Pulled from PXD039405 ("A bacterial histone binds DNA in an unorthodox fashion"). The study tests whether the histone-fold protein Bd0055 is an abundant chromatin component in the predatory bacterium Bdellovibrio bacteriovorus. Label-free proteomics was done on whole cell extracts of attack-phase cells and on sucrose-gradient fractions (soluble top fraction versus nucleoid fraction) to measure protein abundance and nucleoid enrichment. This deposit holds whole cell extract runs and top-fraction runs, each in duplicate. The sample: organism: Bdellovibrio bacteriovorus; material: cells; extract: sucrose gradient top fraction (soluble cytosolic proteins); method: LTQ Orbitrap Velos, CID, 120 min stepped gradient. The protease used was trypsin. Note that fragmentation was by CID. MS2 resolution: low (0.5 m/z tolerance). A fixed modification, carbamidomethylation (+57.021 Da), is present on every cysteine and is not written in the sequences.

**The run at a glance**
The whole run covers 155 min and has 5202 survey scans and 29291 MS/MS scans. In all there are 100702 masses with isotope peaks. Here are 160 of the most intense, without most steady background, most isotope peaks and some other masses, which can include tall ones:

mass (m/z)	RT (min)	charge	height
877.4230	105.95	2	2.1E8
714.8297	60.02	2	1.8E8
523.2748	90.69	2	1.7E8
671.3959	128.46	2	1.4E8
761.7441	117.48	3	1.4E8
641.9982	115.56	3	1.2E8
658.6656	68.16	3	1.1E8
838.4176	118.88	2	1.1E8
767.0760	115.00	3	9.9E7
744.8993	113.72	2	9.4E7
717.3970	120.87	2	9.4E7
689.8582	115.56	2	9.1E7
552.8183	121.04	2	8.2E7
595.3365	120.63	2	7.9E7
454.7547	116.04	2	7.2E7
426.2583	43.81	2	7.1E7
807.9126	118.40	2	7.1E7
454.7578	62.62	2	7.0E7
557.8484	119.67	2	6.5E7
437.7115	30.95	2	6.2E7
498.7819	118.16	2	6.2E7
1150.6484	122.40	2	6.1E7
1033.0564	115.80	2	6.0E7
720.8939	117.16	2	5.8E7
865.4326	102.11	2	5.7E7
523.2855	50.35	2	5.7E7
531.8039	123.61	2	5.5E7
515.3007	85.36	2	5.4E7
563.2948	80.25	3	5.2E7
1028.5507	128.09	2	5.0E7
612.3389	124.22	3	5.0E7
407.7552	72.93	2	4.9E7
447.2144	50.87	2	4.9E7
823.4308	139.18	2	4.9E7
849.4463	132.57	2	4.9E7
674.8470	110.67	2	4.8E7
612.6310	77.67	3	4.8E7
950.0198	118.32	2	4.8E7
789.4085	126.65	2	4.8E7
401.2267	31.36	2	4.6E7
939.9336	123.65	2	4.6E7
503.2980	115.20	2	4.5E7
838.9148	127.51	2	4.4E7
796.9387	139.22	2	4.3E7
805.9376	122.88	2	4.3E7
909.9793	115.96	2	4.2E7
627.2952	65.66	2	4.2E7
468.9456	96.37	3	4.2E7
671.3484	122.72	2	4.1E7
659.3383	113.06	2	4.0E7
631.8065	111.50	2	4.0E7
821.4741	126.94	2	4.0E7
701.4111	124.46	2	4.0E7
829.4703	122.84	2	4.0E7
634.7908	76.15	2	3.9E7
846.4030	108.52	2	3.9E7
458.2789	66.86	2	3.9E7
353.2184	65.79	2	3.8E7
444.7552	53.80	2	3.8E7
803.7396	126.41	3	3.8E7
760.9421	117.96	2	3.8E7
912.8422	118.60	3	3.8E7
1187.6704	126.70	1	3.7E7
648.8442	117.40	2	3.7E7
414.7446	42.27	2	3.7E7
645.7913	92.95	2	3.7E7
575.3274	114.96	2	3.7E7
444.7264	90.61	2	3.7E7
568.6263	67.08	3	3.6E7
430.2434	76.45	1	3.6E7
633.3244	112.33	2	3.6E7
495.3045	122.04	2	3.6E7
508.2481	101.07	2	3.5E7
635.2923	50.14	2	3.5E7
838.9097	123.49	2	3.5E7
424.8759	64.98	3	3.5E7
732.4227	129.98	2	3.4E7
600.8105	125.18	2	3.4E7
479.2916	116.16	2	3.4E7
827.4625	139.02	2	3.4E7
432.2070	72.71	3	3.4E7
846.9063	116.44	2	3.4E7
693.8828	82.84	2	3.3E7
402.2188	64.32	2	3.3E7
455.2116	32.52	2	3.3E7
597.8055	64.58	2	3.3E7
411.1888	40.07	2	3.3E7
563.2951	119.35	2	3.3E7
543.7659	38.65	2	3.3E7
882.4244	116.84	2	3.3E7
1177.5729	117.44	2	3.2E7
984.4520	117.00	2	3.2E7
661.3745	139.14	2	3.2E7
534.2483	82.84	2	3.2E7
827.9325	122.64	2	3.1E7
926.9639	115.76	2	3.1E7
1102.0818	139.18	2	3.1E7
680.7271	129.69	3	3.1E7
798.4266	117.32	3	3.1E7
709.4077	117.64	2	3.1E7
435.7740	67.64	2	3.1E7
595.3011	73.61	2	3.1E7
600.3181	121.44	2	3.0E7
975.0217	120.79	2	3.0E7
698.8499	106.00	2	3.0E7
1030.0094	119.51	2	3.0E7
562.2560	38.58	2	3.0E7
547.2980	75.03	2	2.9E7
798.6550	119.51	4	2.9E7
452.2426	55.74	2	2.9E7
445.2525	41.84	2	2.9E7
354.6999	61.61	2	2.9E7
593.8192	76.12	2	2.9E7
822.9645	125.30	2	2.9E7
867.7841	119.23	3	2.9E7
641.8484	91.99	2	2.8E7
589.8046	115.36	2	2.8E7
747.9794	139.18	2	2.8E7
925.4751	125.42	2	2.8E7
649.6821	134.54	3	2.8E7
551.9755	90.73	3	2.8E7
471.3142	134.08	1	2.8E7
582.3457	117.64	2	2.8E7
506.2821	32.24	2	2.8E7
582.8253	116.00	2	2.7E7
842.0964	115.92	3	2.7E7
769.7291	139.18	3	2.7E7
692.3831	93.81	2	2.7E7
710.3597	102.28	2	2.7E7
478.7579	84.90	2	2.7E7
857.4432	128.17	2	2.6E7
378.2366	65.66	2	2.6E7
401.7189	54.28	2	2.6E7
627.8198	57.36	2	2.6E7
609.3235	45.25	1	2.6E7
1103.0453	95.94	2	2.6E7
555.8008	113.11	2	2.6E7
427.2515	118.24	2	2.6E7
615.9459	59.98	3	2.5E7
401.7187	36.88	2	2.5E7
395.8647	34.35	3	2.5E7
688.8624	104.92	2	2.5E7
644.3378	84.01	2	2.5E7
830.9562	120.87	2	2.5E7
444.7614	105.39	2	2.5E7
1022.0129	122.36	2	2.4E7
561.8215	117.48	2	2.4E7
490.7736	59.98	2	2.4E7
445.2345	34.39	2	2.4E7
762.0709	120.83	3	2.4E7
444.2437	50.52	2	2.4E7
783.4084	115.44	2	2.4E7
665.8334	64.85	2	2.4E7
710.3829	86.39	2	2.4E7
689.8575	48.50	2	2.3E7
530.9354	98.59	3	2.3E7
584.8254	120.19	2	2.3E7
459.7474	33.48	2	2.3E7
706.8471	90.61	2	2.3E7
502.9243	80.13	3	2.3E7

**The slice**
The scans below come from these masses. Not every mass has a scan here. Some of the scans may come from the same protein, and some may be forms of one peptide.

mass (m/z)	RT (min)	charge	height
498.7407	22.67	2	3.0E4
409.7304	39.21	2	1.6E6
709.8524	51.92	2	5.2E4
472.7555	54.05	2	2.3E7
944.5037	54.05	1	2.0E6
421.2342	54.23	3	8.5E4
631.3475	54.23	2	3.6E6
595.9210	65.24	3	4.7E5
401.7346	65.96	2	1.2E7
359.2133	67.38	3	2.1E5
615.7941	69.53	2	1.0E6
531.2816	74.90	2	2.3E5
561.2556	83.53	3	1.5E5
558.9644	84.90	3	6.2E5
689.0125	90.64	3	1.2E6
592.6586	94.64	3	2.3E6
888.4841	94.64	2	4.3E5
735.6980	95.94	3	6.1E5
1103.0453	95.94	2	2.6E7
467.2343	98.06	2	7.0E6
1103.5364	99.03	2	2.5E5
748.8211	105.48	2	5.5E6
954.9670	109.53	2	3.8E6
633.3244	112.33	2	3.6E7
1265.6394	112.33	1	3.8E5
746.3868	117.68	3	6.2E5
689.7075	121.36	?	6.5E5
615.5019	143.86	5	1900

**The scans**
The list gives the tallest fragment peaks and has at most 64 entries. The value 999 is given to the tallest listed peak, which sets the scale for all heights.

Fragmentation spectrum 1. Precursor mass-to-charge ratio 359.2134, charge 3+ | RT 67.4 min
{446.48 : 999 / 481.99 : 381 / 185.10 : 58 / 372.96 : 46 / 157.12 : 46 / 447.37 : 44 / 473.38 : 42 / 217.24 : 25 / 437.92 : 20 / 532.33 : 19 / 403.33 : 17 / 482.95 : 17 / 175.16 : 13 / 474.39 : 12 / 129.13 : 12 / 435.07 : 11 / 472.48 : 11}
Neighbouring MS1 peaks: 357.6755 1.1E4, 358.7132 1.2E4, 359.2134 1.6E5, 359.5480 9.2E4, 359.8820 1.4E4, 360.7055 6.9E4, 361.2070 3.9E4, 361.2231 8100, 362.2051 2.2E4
Matched peaks:
185.10,b2
372.96,y6^2+
446.48,y7^2+
481.99,y8^2+
Possible peptides:
1. LAFVNKLDR - near certain, 99%

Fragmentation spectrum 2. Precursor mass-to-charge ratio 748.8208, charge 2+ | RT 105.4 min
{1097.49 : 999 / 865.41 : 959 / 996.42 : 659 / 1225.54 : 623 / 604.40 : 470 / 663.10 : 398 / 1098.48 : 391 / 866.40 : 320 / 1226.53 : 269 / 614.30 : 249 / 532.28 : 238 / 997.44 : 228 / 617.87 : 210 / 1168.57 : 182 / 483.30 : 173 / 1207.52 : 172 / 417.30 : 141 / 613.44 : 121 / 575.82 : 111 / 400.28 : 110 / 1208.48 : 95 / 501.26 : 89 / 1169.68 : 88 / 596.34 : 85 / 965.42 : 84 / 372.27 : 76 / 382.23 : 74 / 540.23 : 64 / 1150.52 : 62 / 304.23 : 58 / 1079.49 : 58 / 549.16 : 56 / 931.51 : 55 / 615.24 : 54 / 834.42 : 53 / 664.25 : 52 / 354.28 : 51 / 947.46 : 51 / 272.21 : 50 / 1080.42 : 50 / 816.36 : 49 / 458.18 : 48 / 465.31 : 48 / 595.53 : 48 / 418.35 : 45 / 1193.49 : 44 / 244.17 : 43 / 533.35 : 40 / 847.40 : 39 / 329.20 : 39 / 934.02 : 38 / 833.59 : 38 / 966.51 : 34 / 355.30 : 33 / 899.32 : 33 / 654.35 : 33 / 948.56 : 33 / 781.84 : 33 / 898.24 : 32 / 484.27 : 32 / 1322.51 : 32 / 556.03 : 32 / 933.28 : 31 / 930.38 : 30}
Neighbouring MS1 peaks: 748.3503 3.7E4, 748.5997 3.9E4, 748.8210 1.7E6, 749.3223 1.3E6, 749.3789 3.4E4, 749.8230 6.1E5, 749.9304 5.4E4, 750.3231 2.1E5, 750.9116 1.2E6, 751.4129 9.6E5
Matched peaks:
244.17,a3
272.21,b3
304.23,y2
329.20,b4
372.27,a5
382.23,b5-H2O
400.28,b5 or y3-NH3
417.30,y3
418.35,y3 13C
483.30,b6-H2O
501.26,b6
532.28,y4
533.35,y4 13C
575.82,y10-H2O^2+
604.40,y11-H2O^2+ or a7
613.44,y11^2+
614.30,b7-H2O
615.24,b7-H2O 13C
663.10,y12^2+
816.36,b9-H2O
834.42,b9
847.40,y7-H2O
865.41,y7
866.40,y7 13C
947.46,b10-H2O
948.56,b10-H2O 13C
965.42,b10
966.51,b10 13C
996.42,y8
997.44,y8 13C
1079.49,y9-H2O
1097.49,y9
1098.48,y9 13C
1150.52,y10-H2O
1168.57,y10
1169.68,y10 13C
1193.49,b12
1207.52,y11-H2O
1225.54,y11
1226.53,y11 13C
1322.51,b13
Possible peptides:
1. DGVGATMDSMDLER - near certain, 99%

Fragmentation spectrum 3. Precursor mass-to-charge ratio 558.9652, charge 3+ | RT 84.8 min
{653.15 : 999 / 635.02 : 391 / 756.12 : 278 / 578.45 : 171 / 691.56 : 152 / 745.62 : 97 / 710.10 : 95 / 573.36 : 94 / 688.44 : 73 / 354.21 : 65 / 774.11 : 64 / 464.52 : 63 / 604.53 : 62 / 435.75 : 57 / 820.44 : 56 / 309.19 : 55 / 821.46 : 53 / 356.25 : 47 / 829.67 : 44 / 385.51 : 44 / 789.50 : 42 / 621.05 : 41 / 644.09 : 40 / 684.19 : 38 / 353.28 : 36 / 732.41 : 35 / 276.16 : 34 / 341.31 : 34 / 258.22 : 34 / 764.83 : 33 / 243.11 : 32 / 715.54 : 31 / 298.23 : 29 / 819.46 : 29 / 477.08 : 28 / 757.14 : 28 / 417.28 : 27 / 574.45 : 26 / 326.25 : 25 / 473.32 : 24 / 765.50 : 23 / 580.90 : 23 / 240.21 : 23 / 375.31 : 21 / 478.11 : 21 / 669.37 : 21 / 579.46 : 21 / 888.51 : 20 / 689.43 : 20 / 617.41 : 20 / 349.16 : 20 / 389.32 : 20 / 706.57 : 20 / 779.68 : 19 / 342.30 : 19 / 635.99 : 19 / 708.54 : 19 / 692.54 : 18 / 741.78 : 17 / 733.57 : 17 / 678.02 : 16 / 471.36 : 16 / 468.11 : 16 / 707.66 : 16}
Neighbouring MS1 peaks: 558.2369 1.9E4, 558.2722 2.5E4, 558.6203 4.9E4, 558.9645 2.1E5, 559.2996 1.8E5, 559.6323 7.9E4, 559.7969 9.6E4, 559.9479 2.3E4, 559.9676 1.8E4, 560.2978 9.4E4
Matched peaks:
258.22,y2-H2O
276.16,y2
354.21,b4-NH3
573.36,y5
574.45,y5 13C
578.45,b11-H2O^2+
604.53,y10^2+
635.02,b12-H2O^2+
653.15,y11^2+
688.44,y6
689.43,y6 13C
691.56,b13-H2O^2+
710.10,y12^2+
745.62,y13^2+
756.12,b14-H2O^2+
774.11,y14^2+
789.50,y7
888.51,y8
Possible peptides:
1. QGANPYRVTDALIEK - near certain, 99%

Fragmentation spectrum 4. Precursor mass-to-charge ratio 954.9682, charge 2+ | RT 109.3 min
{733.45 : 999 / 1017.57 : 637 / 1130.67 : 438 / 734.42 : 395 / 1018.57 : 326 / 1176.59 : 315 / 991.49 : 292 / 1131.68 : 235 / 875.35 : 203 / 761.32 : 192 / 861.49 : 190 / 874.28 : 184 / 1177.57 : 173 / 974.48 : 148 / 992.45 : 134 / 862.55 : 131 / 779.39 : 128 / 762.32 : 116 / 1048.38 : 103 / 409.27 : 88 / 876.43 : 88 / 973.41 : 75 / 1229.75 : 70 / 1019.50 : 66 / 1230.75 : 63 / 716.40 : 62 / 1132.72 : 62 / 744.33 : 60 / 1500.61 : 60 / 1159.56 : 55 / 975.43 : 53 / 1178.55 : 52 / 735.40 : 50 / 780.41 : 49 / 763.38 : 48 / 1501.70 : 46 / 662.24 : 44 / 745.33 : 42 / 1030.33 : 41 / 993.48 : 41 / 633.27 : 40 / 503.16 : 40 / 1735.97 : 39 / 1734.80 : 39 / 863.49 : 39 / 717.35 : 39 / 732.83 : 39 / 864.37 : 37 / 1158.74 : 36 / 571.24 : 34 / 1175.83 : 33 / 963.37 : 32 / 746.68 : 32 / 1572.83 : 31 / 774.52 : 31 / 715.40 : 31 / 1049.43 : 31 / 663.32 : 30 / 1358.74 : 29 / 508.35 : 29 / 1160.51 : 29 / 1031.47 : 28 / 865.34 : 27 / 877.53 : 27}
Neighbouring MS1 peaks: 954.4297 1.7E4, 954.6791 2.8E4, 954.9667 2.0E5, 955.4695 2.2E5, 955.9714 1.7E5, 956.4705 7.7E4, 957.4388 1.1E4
Matched peaks:
409.27,y3
508.35,y4
662.24,b5-H2O
715.40,y6-H2O
716.40,y6-NH3
733.45,y6
734.42,y6 13C
761.32,b6-H2O
779.39,b6
780.41,b6 13C
861.49,y7
862.55,y7 13C
874.28,b7-H2O
875.35,b7-NH3
876.43,b7-NH3 13C
973.41,b8-H2O
974.48,b8-NH3
975.43,b8-NH3 13C
991.49,b8
992.45,b8 13C
1017.57,y9
1018.57,y9 13C
1048.38,b9
1049.43,b9 13C
1130.67,y10
1131.68,y10 13C
1159.56,b10-NH3
1160.51,b10-NH3 13C
1176.59,b10
1177.57,b10 13C
1229.75,y11
1230.75,y11 13C
1358.74,y12
1734.80,b15
1735.97,b15 13C
Possible peptides:
1. EFNCEVIVGQPQVAYR - near certain, 99%

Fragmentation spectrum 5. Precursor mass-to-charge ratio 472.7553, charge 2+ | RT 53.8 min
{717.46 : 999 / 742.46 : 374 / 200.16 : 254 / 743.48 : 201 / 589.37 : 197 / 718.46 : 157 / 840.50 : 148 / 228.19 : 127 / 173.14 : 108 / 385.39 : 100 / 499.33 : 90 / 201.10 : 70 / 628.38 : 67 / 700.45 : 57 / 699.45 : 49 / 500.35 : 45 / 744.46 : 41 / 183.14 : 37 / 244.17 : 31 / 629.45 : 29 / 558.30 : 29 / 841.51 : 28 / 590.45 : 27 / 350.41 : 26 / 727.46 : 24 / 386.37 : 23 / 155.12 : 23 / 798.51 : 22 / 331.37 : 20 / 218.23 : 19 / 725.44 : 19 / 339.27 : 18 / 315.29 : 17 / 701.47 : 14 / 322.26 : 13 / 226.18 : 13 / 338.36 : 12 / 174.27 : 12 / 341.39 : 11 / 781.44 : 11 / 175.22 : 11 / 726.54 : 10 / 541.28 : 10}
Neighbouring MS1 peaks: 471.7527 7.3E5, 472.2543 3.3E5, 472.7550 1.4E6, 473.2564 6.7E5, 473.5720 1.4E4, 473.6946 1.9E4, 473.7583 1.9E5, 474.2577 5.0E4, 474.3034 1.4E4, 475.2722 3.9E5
Matched peaks:
200.16,a2 or y2-H2O
218.23,y2
228.19,b2
331.37,y3
589.37,y5
590.45,y5 13C
700.45,y6-NH3
701.47,y6-NH3 13C
717.46,y6
718.46,y6 13C
727.46,b6
798.51,b7
Possible peptides:
1. NIQEELAK - near certain, 99%

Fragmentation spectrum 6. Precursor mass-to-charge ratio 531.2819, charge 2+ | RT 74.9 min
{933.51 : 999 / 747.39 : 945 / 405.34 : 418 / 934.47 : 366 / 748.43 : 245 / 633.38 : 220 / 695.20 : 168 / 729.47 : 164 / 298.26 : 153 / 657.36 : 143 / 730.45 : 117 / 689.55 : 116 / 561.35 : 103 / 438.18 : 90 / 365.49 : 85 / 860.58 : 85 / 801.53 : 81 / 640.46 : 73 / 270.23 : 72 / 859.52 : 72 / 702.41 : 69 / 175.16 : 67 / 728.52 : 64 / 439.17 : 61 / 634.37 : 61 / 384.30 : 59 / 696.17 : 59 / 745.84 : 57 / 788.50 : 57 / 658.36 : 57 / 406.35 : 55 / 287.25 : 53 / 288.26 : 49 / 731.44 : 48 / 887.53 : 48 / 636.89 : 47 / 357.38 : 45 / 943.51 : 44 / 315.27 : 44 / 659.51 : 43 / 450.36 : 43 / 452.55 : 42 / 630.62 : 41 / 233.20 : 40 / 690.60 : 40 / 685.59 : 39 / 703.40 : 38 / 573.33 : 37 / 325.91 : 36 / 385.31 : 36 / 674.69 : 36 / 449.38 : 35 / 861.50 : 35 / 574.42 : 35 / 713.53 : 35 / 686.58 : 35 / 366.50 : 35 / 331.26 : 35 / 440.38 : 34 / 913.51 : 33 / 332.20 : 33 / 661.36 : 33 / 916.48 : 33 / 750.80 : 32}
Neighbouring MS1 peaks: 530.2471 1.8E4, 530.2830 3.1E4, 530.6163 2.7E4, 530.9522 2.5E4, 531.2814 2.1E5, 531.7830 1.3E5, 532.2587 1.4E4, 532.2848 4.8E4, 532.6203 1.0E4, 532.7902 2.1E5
Matched peaks:
175.16,y1
287.25,a2
298.26,b2-NH3
315.27,b2
365.49,y6-H2O^2+
405.34,y3
406.35,y3 13C
633.38,y5
634.37,y5 13C
657.36,b5
658.36,b5 13C
729.47,y6-H2O
747.39,y6
748.43,y6 13C
788.50,b6
859.52,a7
887.53,b7
916.48,y7-NH3
933.51,y7
934.47,y7 13C
Possible peptides:
1. KWNIDMVR - near certain, 99%

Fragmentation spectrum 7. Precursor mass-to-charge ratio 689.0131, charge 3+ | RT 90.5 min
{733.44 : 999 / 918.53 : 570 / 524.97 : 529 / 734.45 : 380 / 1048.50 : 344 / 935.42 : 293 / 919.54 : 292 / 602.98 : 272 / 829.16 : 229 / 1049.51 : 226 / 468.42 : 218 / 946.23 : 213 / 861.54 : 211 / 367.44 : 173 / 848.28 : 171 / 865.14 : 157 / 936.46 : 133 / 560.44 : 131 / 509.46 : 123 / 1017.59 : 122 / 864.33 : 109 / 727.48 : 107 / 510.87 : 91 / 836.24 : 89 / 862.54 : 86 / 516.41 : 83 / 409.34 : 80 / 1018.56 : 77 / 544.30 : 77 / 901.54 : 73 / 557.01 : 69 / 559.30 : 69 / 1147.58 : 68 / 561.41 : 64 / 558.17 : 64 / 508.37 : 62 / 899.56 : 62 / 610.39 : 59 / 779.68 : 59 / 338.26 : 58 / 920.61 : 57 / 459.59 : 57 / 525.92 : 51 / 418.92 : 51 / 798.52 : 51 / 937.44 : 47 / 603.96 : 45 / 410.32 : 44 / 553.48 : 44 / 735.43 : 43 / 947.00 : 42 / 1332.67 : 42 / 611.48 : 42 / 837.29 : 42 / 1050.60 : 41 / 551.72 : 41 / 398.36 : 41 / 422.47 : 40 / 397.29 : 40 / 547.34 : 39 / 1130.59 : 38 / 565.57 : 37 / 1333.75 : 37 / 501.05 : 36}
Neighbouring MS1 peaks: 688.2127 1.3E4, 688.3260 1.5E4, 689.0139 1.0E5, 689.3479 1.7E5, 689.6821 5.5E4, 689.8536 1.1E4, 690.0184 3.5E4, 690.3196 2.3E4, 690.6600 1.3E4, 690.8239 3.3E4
Against scan 4, the neutral mass is about 156.10 Da heavier. Recurring here: that scan's y3, y4, y6, y7 and y9. Moved by the same mass: that scan's b6 to 935.42 (b7 here), b8 to 1147.58 (b9 here), b10 to 1332.67 (b11 here).
Matched peaks:
338.26,y2
367.44,y6^2+
409.34,y3
468.42,b7^2+
508.37,y4
509.46,y9^2+
524.97,b8^2+
547.34,b4
602.98,b10^2+
733.44,y6
734.45,y6 13C
829.16,b14^2+
836.24,b6
837.29,b6 13C
861.54,y7
862.54,y7 13C
864.33,b15^2+
918.53,y8
919.54,y8 13C
935.42,b7
936.46,b7 13C
946.23,b16^2+ or y16-H2O^2+
1017.59,y9
1018.56,y9 13C
1048.50,b8
1049.51,b8 13C
1147.58,b9
1332.67,b11
1333.75,b11 13C
Possible peptides:
1. REFNCEVIVGQPQVAYR - near certain, 99%

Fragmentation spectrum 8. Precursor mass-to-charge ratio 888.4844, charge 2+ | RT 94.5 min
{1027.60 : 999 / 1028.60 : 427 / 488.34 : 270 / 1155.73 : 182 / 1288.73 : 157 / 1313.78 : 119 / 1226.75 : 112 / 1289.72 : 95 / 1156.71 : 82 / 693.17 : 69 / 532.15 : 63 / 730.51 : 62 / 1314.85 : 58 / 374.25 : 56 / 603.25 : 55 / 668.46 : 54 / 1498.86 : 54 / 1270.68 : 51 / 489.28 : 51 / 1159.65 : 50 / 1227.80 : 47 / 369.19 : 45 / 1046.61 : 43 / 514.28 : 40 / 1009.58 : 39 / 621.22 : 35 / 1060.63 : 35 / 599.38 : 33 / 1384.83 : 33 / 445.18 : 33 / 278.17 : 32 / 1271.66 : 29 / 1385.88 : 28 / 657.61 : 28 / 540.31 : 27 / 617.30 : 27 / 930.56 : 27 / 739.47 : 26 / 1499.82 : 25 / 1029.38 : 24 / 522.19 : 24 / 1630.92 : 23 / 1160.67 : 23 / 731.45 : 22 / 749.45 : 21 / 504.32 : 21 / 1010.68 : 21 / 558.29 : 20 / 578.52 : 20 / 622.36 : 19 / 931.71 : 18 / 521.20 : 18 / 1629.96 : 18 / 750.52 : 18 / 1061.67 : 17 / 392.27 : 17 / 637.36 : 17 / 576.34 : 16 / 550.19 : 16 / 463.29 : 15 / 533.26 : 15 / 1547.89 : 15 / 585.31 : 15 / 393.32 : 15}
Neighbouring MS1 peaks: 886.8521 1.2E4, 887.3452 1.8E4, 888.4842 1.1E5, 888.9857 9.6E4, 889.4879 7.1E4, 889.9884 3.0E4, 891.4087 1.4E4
Matched peaks:
278.17,y2
392.27,b3
445.18,b4-H2O
463.29,b4
488.34,y4
489.28,y4 13C
514.28,y9^2+
532.15,b5-H2O
533.26,b5-H2O 13C
599.38,y5-H2O
603.25,b6-H2O
617.30,y5
621.22,b6
622.36,b6 13C
657.61,y12^2+
730.51,y6
749.45,b7
1009.58,y9-H2O
1027.60,y9
1028.60,y9 13C
1046.61,b10
1155.73,y10
1156.71,y10 13C
1159.65,b11
1160.67,b11 13C
1226.75,y11
1227.80,y11 13C
1270.68,b12-H2O
1288.73,b12
1289.72,b12 13C
1313.78,y12
1314.85,y12 13C
1384.83,y13
1498.86,b14
1499.82,b14 13C
Possible peptides:
1. EVYASAKPTVLEPIMK - near certain, 99%

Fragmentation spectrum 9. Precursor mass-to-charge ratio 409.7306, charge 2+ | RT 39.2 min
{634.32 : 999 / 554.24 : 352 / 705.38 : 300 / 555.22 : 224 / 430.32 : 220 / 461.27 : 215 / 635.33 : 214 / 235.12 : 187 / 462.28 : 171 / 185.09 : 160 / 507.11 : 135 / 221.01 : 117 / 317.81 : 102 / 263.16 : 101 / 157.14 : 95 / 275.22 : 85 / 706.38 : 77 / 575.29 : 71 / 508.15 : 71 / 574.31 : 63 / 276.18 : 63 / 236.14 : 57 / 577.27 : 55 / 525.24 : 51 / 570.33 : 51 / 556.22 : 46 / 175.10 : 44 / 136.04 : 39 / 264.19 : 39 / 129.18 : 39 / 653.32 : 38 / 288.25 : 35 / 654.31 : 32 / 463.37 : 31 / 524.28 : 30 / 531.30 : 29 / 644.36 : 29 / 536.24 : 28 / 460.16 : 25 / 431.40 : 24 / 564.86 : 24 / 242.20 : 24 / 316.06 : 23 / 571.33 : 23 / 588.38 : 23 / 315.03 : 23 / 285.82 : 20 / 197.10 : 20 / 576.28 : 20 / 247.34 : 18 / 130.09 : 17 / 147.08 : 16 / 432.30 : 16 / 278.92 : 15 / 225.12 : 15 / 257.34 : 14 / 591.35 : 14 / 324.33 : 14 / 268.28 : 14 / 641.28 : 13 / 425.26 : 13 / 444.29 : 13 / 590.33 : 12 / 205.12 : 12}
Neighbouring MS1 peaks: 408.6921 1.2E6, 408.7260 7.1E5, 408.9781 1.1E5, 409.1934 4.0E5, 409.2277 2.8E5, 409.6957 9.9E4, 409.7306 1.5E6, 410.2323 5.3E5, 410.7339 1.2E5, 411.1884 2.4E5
Matched peaks:
157.14,a2 or y1-H2O
175.10,y1
185.09,b2
242.20,b3
288.25,y2
317.81,y6^2+
430.32,y4
431.40,y4 13C
460.16,b5
531.30,b6
577.27,y5
634.32,y6
635.33,y6 13C
644.36,b7
705.38,y7
706.38,y7 13C
Possible peptides:
1. IAGM[Oxidation]AALR - near certain, 99%

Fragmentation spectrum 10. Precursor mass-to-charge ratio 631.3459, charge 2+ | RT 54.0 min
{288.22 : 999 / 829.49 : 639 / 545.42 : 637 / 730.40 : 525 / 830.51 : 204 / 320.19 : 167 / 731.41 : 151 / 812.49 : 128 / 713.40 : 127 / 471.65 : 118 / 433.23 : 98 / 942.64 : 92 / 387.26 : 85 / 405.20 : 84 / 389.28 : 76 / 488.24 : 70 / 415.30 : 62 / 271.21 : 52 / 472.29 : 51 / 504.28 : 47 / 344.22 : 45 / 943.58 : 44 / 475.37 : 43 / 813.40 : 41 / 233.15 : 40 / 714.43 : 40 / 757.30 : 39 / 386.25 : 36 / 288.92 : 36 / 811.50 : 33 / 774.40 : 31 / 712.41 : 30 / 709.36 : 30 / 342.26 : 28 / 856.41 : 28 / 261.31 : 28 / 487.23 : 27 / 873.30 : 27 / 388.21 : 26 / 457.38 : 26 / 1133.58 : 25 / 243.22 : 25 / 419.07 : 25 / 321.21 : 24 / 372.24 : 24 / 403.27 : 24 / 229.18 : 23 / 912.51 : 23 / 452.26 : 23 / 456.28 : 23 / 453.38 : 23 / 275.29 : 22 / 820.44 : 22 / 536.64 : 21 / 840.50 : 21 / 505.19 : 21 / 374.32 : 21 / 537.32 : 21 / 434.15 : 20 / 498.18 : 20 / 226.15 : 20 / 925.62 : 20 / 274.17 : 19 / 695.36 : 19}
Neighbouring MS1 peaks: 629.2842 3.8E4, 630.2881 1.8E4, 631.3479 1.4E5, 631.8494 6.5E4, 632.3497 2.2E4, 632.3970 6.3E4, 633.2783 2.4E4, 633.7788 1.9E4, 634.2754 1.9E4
Matched peaks:
275.29,y2
320.19,b3
372.24,y3-NH3
389.28,y3
405.20,a4
433.23,b4
434.15,b4 13C
471.65,y8^2+
488.24,y4
504.28,a5
545.42,y9^2+
712.41,y6-H2O
713.40,y6-NH3
714.43,y6-NH3 13C
730.40,y6
731.41,y6 13C
757.30,b7-NH3
774.40,b7
811.50,y7-H2O
812.49,y7-NH3
813.40,y7-NH3 13C
829.49,y7
830.51,y7 13C
856.41,b8-NH3
925.62,y8-NH3
942.64,y8
943.58,y8 13C
Possible peptides:
1. GDFIVNQVNKK - near certain, 99%

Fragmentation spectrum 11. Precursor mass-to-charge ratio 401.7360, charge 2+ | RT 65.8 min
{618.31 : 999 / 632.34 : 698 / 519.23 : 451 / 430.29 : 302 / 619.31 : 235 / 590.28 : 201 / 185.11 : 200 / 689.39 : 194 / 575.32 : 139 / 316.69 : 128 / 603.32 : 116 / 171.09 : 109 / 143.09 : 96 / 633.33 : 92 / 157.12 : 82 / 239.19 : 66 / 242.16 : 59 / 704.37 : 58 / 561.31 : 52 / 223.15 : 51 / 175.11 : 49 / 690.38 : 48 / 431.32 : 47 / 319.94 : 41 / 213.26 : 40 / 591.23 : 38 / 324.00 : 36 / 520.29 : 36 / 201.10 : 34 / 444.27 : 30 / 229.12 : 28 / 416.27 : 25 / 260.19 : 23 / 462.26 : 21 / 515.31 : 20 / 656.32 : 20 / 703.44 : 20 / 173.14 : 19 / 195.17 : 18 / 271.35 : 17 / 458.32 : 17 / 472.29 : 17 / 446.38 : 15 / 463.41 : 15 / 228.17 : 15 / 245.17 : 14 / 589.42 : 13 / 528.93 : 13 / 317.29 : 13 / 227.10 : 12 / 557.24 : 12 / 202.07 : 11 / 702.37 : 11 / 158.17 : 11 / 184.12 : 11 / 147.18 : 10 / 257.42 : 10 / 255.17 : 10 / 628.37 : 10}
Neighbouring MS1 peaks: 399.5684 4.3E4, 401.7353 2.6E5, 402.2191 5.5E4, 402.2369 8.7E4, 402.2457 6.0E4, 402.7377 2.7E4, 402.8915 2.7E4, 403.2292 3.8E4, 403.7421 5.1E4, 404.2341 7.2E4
Against scan 9, this peptide measures about 15.99 Da lighter. Recurring here: that scan's b2, b3, y1 and y4. Moved by the same mass: that scan's b5 to 444.27, b6 to 515.31, y5 to 561.31, y6 to 618.31, y7 to 689.39.
Matched peaks:
157.12,a2 or y1-H2O
175.11,y1
185.11,b2
242.16,b3
416.27,a5
430.29,y4
431.32,y4 13C
444.27,b5
515.31,b6
561.31,y5
618.31,y6
619.31,y6 13C
689.39,y7
690.38,y7 13C
Possible peptides:
1. IAGMAALR - very likely, 90%

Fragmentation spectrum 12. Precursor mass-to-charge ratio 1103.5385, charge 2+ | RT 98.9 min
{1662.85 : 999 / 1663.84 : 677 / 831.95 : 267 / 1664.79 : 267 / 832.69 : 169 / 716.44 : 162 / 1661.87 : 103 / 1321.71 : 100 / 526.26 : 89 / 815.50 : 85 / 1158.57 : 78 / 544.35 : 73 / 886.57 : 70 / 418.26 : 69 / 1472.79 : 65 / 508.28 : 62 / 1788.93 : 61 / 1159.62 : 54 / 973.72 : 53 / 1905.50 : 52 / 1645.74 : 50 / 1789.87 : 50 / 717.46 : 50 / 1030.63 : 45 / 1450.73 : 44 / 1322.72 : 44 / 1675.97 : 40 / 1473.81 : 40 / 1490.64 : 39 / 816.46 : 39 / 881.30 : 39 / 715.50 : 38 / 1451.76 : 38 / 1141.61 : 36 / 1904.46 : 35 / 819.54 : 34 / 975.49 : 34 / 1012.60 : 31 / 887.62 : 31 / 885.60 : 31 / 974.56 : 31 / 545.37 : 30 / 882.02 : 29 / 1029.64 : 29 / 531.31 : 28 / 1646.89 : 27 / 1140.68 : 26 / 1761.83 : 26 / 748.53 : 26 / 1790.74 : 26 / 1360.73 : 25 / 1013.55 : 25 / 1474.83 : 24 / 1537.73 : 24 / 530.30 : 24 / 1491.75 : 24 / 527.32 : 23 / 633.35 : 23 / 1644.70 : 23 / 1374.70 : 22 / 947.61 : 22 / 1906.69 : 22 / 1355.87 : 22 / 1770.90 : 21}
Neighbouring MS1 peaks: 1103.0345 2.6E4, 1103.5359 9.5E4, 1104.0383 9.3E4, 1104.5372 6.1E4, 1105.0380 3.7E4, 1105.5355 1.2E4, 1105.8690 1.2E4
Matched peaks:
418.26,y3
526.26,b5-H2O
531.31,y4
544.35,b5
545.37,b5 13C
716.44,y6
717.46,y6 13C
815.50,y7
816.46,y7 13C
831.95,y15^2+
885.60,b8
886.57,y8
887.62,y8 13C
1012.60,y10-H2O
1030.63,y10
1140.68,y11-H2O
1141.61,y11-NH3
1321.71,y12
1322.72,y12 13C
1374.70,b13-NH3
1450.73,y13
1451.76,y13 13C
1472.79,b14-H2O
1490.64,b14
1491.75,b14 13C
1645.74,y15-NH3
1646.89,y15-NH3 13C
1662.85,y15
1663.84,y15 13C
1675.97,b16
1761.83,y16
1770.90,b17-H2O
1788.93,b17
1789.87,b17 13C
Possible peptides:
1. LETTVPDEYQGSAVGQIN[Deamidated]QR - likely, 70%
2. LETTVPDEYQGSAVGQINQ[Deamidated]R - long shot, 25%

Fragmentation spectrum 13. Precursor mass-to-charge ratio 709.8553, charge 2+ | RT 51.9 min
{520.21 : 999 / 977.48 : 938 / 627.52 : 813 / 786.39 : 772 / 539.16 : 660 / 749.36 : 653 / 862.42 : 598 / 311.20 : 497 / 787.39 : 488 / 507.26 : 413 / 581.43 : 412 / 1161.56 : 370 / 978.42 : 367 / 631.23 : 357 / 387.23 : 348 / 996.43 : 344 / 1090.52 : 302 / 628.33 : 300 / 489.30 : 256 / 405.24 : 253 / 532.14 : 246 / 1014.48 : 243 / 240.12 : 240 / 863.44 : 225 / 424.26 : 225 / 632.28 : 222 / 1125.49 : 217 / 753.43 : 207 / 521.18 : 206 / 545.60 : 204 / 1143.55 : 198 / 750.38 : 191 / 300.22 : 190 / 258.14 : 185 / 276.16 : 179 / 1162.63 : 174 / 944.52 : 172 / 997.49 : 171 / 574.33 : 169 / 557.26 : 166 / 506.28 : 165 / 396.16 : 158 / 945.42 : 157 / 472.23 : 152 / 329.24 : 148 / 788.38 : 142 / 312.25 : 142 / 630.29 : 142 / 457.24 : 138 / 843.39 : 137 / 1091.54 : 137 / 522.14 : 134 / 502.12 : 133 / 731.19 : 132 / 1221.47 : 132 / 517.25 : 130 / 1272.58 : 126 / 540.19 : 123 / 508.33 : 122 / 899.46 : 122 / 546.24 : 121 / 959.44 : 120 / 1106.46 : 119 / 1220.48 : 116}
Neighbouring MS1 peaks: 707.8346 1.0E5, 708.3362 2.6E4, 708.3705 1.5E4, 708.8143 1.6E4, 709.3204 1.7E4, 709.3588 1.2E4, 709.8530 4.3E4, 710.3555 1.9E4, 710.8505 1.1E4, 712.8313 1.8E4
Matched peaks:
240.12,b2-H2O
258.14,b2 or y2-H2O
276.16,y2
311.20,b3-H2O
329.24,b3
405.24,y3
424.26,b4-H2O
489.30,y8^2+
520.21,y4
521.18,y4 13C
539.16,b5-H2O
557.26,b5
581.43,y10^2+
630.29,y5-H2O
631.23,y5-NH3
749.36,y6
750.38,y6 13C
753.43,b7-H2O
862.42,y7
863.44,y7 13C
899.46,b8
959.44,y8-H2O
977.48,y8
978.42,y8 13C
996.43,b9-H2O
1014.48,b9
1090.52,y9
1091.54,y9 13C
1125.49,b10-H2O
1143.55,b10
1161.56,y10
1162.63,y10 13C
1272.58,b11
Possible peptides:
1. EQALDITKN[Deamidated]EEK - toss-up, 50%
2. EQALDLTKN[Deamidated]EEK - toss-up, 50%

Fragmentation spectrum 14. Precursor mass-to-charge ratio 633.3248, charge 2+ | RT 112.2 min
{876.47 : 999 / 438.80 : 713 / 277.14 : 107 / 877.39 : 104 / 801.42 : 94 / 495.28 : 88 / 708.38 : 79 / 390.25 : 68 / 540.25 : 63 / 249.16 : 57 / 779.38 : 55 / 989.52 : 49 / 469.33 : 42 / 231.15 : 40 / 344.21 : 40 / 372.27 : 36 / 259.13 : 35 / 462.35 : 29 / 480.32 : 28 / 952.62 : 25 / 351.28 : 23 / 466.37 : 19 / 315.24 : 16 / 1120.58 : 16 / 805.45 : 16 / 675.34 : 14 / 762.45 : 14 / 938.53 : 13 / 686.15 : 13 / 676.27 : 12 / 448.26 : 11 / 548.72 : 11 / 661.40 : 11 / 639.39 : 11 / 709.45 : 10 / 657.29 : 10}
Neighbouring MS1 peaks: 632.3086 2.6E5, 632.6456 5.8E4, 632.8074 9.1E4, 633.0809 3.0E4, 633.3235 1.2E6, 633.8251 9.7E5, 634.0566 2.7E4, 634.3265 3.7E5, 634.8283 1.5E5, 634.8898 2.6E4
Matched peaks:
249.16,a2
259.13,b2-H2O
277.14,b2
351.28,y3
372.27,b3-H2O
390.25,b3
438.80,y8^2+
462.35,y4-H2O
469.33,b4-H2O
480.32,y4
495.28,y9^2+
540.25,b5-H2O
639.39,b6-H2O
708.38,y6
709.45,y6 13C
779.38,y7
876.47,y8
877.39,y8 13C
989.52,y9
Possible peptides:
1. EFIPAVEEGFK - near certain, 99%

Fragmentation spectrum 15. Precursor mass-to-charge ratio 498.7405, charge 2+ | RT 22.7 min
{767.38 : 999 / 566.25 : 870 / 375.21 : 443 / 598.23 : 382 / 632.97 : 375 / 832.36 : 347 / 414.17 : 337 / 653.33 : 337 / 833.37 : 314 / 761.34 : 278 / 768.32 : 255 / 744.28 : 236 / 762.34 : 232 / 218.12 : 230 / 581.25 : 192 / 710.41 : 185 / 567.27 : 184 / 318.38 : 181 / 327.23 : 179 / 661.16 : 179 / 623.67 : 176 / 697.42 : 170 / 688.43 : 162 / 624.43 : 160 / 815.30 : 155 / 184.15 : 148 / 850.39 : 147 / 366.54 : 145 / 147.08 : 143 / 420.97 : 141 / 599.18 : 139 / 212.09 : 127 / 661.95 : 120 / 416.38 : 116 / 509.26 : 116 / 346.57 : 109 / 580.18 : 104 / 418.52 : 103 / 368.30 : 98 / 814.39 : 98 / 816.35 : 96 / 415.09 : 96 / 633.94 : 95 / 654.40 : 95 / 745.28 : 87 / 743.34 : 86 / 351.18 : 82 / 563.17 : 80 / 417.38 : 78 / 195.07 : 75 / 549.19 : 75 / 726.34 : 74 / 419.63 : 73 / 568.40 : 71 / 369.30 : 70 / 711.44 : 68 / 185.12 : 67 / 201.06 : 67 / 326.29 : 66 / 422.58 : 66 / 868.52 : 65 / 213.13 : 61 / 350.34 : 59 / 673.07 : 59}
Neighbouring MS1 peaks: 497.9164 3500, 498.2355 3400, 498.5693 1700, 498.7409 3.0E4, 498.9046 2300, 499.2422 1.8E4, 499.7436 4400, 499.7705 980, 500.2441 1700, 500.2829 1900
Matched peaks:
147.08,y1
201.06,y2-NH3
212.09,b2-H2O
218.12,y2
326.29,b4-H2O
327.23,b4-NH3 or y6^2+
414.17,b5-NH3
415.09,b5-NH3 13C
509.26,y4
549.19,y5-NH3
566.25,y5
567.27,y5 13C
598.23,b7-H2O
599.18,b7-H2O 13C
653.33,y6
654.40,y6 13C
710.41,y7
711.44,y7 13C
761.34,b8-H2O
767.38,y8
768.32,y8 13C
832.36,b9-H2O
850.39,b9
868.52,y9
Possible peptides:
1. QTGGSGQYAK - near certain, 99%

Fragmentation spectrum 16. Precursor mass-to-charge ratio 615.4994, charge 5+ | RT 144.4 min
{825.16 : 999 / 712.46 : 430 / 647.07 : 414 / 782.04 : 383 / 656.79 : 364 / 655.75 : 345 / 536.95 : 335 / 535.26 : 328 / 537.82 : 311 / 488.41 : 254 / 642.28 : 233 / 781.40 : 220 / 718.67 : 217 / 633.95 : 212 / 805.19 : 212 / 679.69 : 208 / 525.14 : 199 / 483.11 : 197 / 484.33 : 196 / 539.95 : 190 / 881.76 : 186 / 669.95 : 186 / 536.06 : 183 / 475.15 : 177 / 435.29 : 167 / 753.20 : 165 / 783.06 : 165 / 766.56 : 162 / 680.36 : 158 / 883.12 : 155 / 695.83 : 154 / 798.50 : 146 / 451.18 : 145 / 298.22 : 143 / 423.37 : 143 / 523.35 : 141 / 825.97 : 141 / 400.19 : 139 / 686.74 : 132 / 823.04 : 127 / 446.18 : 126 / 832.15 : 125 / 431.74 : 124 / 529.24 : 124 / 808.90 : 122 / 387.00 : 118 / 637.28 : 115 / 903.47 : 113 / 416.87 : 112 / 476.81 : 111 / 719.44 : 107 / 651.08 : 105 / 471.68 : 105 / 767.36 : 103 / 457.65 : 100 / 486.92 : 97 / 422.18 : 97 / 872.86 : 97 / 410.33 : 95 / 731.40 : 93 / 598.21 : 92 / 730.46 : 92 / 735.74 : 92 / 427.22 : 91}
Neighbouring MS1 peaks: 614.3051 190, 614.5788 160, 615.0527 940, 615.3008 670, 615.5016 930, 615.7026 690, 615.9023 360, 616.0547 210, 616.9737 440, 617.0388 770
Matched peaks:
427.22,b7^2+
637.28,b5
655.75,b11^2+
712.46,b12^2+
781.40,y13^2+
825.16,y14^2+
881.76,y15^2+
Possible peptides:
1. VHRDEESNETIISGM[Oxidation]GELHLEIYVER as its M+2 isotope - very likely, 85%
2. VHRDEESN[Deamidated]ETIISGM[Oxidation]GELHLEIYVER as its M+1 isotope - long shot, 10%

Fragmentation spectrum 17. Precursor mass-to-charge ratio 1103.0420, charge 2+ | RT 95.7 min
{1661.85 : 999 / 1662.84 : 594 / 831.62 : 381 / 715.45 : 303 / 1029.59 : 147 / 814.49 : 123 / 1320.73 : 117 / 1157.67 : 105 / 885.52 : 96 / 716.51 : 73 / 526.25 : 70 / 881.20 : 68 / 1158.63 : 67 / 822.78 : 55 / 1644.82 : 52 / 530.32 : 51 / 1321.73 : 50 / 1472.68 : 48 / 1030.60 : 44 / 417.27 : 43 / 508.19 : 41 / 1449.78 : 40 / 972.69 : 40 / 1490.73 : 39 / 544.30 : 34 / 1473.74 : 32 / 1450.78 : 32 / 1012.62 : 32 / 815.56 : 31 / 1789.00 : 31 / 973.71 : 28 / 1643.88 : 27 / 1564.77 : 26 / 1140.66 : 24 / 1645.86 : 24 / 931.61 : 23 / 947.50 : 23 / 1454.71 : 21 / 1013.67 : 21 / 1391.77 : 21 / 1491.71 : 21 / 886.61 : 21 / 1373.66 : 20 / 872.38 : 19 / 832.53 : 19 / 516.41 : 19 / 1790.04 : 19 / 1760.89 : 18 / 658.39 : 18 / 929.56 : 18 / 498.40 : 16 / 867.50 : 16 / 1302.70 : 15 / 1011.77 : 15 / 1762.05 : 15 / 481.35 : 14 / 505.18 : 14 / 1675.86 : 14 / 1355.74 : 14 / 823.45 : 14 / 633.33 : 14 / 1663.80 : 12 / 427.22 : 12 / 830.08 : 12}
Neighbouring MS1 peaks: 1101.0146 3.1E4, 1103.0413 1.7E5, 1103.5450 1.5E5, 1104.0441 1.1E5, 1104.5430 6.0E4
Matched peaks:
526.25,b5-H2O
530.32,y4
544.30,b5
658.39,y5
715.45,y6
716.51,y6 13C
814.49,y7
815.56,y7 13C
831.62,y15^2+
881.20,y16^2+
885.52,b8 or y8
931.61,y17^2+
972.69,y9
973.71,y9 13C
1012.62,y10-NH3
1013.67,y10-NH3 13C
1029.59,y10
1140.66,y11-NH3
1157.67,y11
1320.73,y12
1321.73,y12 13C
1373.66,b13-H2O
1391.77,b13
1449.78,y13
1450.78,y13 13C
1472.68,b14-H2O
1490.73,b14
1491.71,b14 13C
1564.77,y14
1643.88,y15-H2O
1644.82,y15-NH3
1645.86,y15-NH3 13C
1661.85,y15
1662.84,y15 13C
1675.86,b16
1789.00,b17
1790.04,b17 13C
Possible peptides:
1. LETTVPDEYQGSAVGQINQR - near certain, 99%

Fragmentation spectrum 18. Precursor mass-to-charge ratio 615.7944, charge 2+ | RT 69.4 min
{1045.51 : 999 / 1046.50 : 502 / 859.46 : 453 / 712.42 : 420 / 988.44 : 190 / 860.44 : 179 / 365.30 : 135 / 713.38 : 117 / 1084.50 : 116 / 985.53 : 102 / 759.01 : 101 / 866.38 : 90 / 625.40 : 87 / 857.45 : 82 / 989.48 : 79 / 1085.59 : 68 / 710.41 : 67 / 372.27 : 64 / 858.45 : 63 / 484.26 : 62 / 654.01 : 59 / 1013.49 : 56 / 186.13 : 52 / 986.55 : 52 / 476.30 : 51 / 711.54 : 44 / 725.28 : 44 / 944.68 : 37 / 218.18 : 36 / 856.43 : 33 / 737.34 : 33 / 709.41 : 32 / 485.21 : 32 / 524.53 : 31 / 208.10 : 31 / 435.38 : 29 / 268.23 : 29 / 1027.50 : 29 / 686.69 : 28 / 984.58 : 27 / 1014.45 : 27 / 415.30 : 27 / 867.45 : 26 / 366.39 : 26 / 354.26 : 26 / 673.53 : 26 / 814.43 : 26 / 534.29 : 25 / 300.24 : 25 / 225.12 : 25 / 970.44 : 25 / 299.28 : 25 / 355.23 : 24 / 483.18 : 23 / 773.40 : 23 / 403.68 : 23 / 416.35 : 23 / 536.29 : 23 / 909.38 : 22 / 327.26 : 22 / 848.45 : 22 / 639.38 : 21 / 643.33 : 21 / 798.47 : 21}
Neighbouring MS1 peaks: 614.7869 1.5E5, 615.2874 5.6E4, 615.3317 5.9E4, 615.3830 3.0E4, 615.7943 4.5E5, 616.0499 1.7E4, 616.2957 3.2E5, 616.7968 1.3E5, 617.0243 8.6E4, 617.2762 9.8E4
Matched peaks:
186.13,b2
218.18,y2
225.12,b3-H2O
354.26,b4-H2O
365.30,y3
366.39,y3 13C
372.27,b4
476.30,y4-H2O
625.40,y5
709.41,a7
712.42,y6
713.38,y6 13C
737.34,b7
848.45,b8-H2O
859.46,y7
860.44,y7 13C
866.38,b8
867.45,b8 13C
970.44,y8-H2O
985.53,a9
988.44,y8
989.48,y8 13C
1013.49,b9
1014.45,b9 13C
1027.50,y9-H2O
1045.51,y9
1046.50,y9 13C
1084.50,b10
1085.59,b10 13C
Possible peptides:
1. GKGEFSMEFAK - near certain, 99%

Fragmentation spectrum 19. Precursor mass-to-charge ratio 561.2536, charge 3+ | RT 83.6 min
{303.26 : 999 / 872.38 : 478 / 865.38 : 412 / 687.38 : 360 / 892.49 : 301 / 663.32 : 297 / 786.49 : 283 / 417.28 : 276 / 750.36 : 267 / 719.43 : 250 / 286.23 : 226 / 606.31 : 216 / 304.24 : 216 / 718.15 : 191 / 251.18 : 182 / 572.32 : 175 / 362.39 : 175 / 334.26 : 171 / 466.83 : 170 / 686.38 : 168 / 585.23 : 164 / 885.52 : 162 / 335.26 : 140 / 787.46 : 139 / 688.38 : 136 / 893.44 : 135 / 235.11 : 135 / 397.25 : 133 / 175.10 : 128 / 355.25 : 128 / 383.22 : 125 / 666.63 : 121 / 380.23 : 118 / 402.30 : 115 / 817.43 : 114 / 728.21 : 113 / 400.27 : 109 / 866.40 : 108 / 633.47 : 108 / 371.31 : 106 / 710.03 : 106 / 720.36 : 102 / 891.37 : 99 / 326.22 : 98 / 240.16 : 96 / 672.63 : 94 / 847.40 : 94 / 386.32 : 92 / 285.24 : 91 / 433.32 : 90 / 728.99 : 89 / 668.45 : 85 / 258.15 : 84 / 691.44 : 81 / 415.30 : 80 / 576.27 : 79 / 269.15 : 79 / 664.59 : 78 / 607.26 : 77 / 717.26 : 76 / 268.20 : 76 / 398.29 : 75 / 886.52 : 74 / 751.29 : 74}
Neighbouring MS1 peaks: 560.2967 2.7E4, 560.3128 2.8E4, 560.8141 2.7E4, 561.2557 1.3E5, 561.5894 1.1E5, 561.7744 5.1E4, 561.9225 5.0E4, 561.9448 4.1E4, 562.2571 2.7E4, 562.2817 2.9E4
Compared with scan 2, this peptide measures about 185.11 Da heavier. The peaks in common include that scan's y3 and y7. Shifted by that mass: that scan's b6 to 686.38 (b8 here).
Matched peaks:
175.10,y1
400.27,y3-NH3 or b9-H2O^2+
417.28,y3
433.32,y7^2+
466.83,b10^2+
585.23,b7 or y10^2+
633.47,b13^2+
663.32,y5
686.38,b8
691.44,y13^2+
750.36,y6
751.29,y6 13C
817.43,b9
847.40,y7-H2O
865.38,y7
866.40,y7 13C
Possible peptides:
1. GKDGVGATMDSMDLER - near certain, 99%

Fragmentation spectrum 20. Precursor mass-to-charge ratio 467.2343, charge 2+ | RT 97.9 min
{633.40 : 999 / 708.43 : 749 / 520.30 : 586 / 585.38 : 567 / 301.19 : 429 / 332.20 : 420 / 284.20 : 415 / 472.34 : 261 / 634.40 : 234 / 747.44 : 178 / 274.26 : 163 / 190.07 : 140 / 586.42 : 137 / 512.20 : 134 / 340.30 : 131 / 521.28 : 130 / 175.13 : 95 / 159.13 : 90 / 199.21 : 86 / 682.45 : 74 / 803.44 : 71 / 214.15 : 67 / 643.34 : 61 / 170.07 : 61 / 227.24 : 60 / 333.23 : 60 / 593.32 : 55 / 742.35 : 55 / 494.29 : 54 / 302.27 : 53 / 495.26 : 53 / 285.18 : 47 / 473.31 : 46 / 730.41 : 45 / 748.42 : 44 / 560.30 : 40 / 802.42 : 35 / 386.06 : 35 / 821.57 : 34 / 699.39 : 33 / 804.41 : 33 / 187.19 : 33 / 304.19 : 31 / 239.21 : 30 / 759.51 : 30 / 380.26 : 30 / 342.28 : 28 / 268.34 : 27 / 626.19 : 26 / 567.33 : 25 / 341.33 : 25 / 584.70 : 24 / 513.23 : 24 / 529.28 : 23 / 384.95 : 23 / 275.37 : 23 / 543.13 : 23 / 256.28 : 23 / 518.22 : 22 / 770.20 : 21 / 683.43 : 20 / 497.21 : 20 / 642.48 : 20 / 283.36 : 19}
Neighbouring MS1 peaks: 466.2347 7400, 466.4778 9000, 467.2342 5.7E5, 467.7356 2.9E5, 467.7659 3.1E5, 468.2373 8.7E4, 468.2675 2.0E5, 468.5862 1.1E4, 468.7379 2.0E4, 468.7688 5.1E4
Against scan 6, this peptide measures about 128.10 Da lighter. Shared peaks include that scan's y1, y5 and y6. Moved by the same mass: that scan's b5 to 529.28 (b4 here), b7 to 759.51 (b6 here).
Matched peaks:
175.13,y1
274.26,y2
284.20,b2-NH3
301.19,b2
512.20,b4-NH3
513.23,b4-NH3 13C
520.30,y4
521.28,y4 13C
529.28,b4
633.40,y5
634.40,y5 13C
643.34,b5-NH3
730.41,y6-NH3
742.35,b6-NH3
747.44,y6
748.42,y6 13C
759.51,b6
Possible peptides:
1. WNIDMVR - near certain, 99%

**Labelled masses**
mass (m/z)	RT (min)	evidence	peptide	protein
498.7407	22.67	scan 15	QTGGSGQYAK	fusA2
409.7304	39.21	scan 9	IAGM[Oxidation]AALR	fusA2
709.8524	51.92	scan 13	EQALDITKN[Deamidated]EEK (I or L uncertain)	fusA2
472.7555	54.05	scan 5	NIQEELAK	fusA2
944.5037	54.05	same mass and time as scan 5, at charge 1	NIQEELAK	fusA2
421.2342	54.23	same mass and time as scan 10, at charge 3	GDFIVNQVNKK	fusA2
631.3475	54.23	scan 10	GDFIVNQVNKK	fusA2
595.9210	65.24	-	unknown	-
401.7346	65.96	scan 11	IAGMAALR	fusA2
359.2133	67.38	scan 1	LAFVNKLDR	fusA2
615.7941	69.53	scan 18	GKGEFSMEFAK	fusA2
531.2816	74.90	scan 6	KWNIDMVR	fusA2
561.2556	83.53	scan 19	GKDGVGATMDSMDLER	fusA2
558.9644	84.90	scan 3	QGANPYRVTDALIEK	fusA2
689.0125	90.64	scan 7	REFNCEVIVGQPQVAYR	fusA2
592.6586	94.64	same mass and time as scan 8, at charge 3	EVYASAKPTVLEPIMK	fusA2
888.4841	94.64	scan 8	EVYASAKPTVLEPIMK	fusA2
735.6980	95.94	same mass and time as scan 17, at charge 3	LETTVPDEYQGSAVGQINQR	fusA2
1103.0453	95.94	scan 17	LETTVPDEYQGSAVGQINQR	fusA2
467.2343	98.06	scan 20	WNIDMVR	fusA2
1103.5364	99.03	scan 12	LETTVPDEYQGSAVGQIN[Deamidated]QR (site uncertain)	fusA2
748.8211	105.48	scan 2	DGVGATMDSMDLER	fusA2
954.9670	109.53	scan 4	EFNCEVIVGQPQVAYR	fusA2
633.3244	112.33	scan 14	EFIPAVEEGFK	fusA2
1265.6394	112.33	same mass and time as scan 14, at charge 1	EFIPAVEEGFK	fusA2
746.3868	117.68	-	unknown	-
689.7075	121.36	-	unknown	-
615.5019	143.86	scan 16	VHRDEESNETIISGM[Oxidation]GELHLEIYVER as its M+2 isotope	fusA2

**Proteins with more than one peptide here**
- Scans 1, 2, 3, 4, 5, 6, 7, 8, 9, 10, 11, 12, 13, 14, 15, 16, 17, 18, 19 and 20: 18 peptides of Elongation factor G 2 (fusA2, Q6MP77). These scans cover residues 4-11, 45-60, 134-157, 289-300, 339-349, 439-464, 467-483, 499-508, 539-549, 586-629, 667-677 and 684-691 of its 702 residues.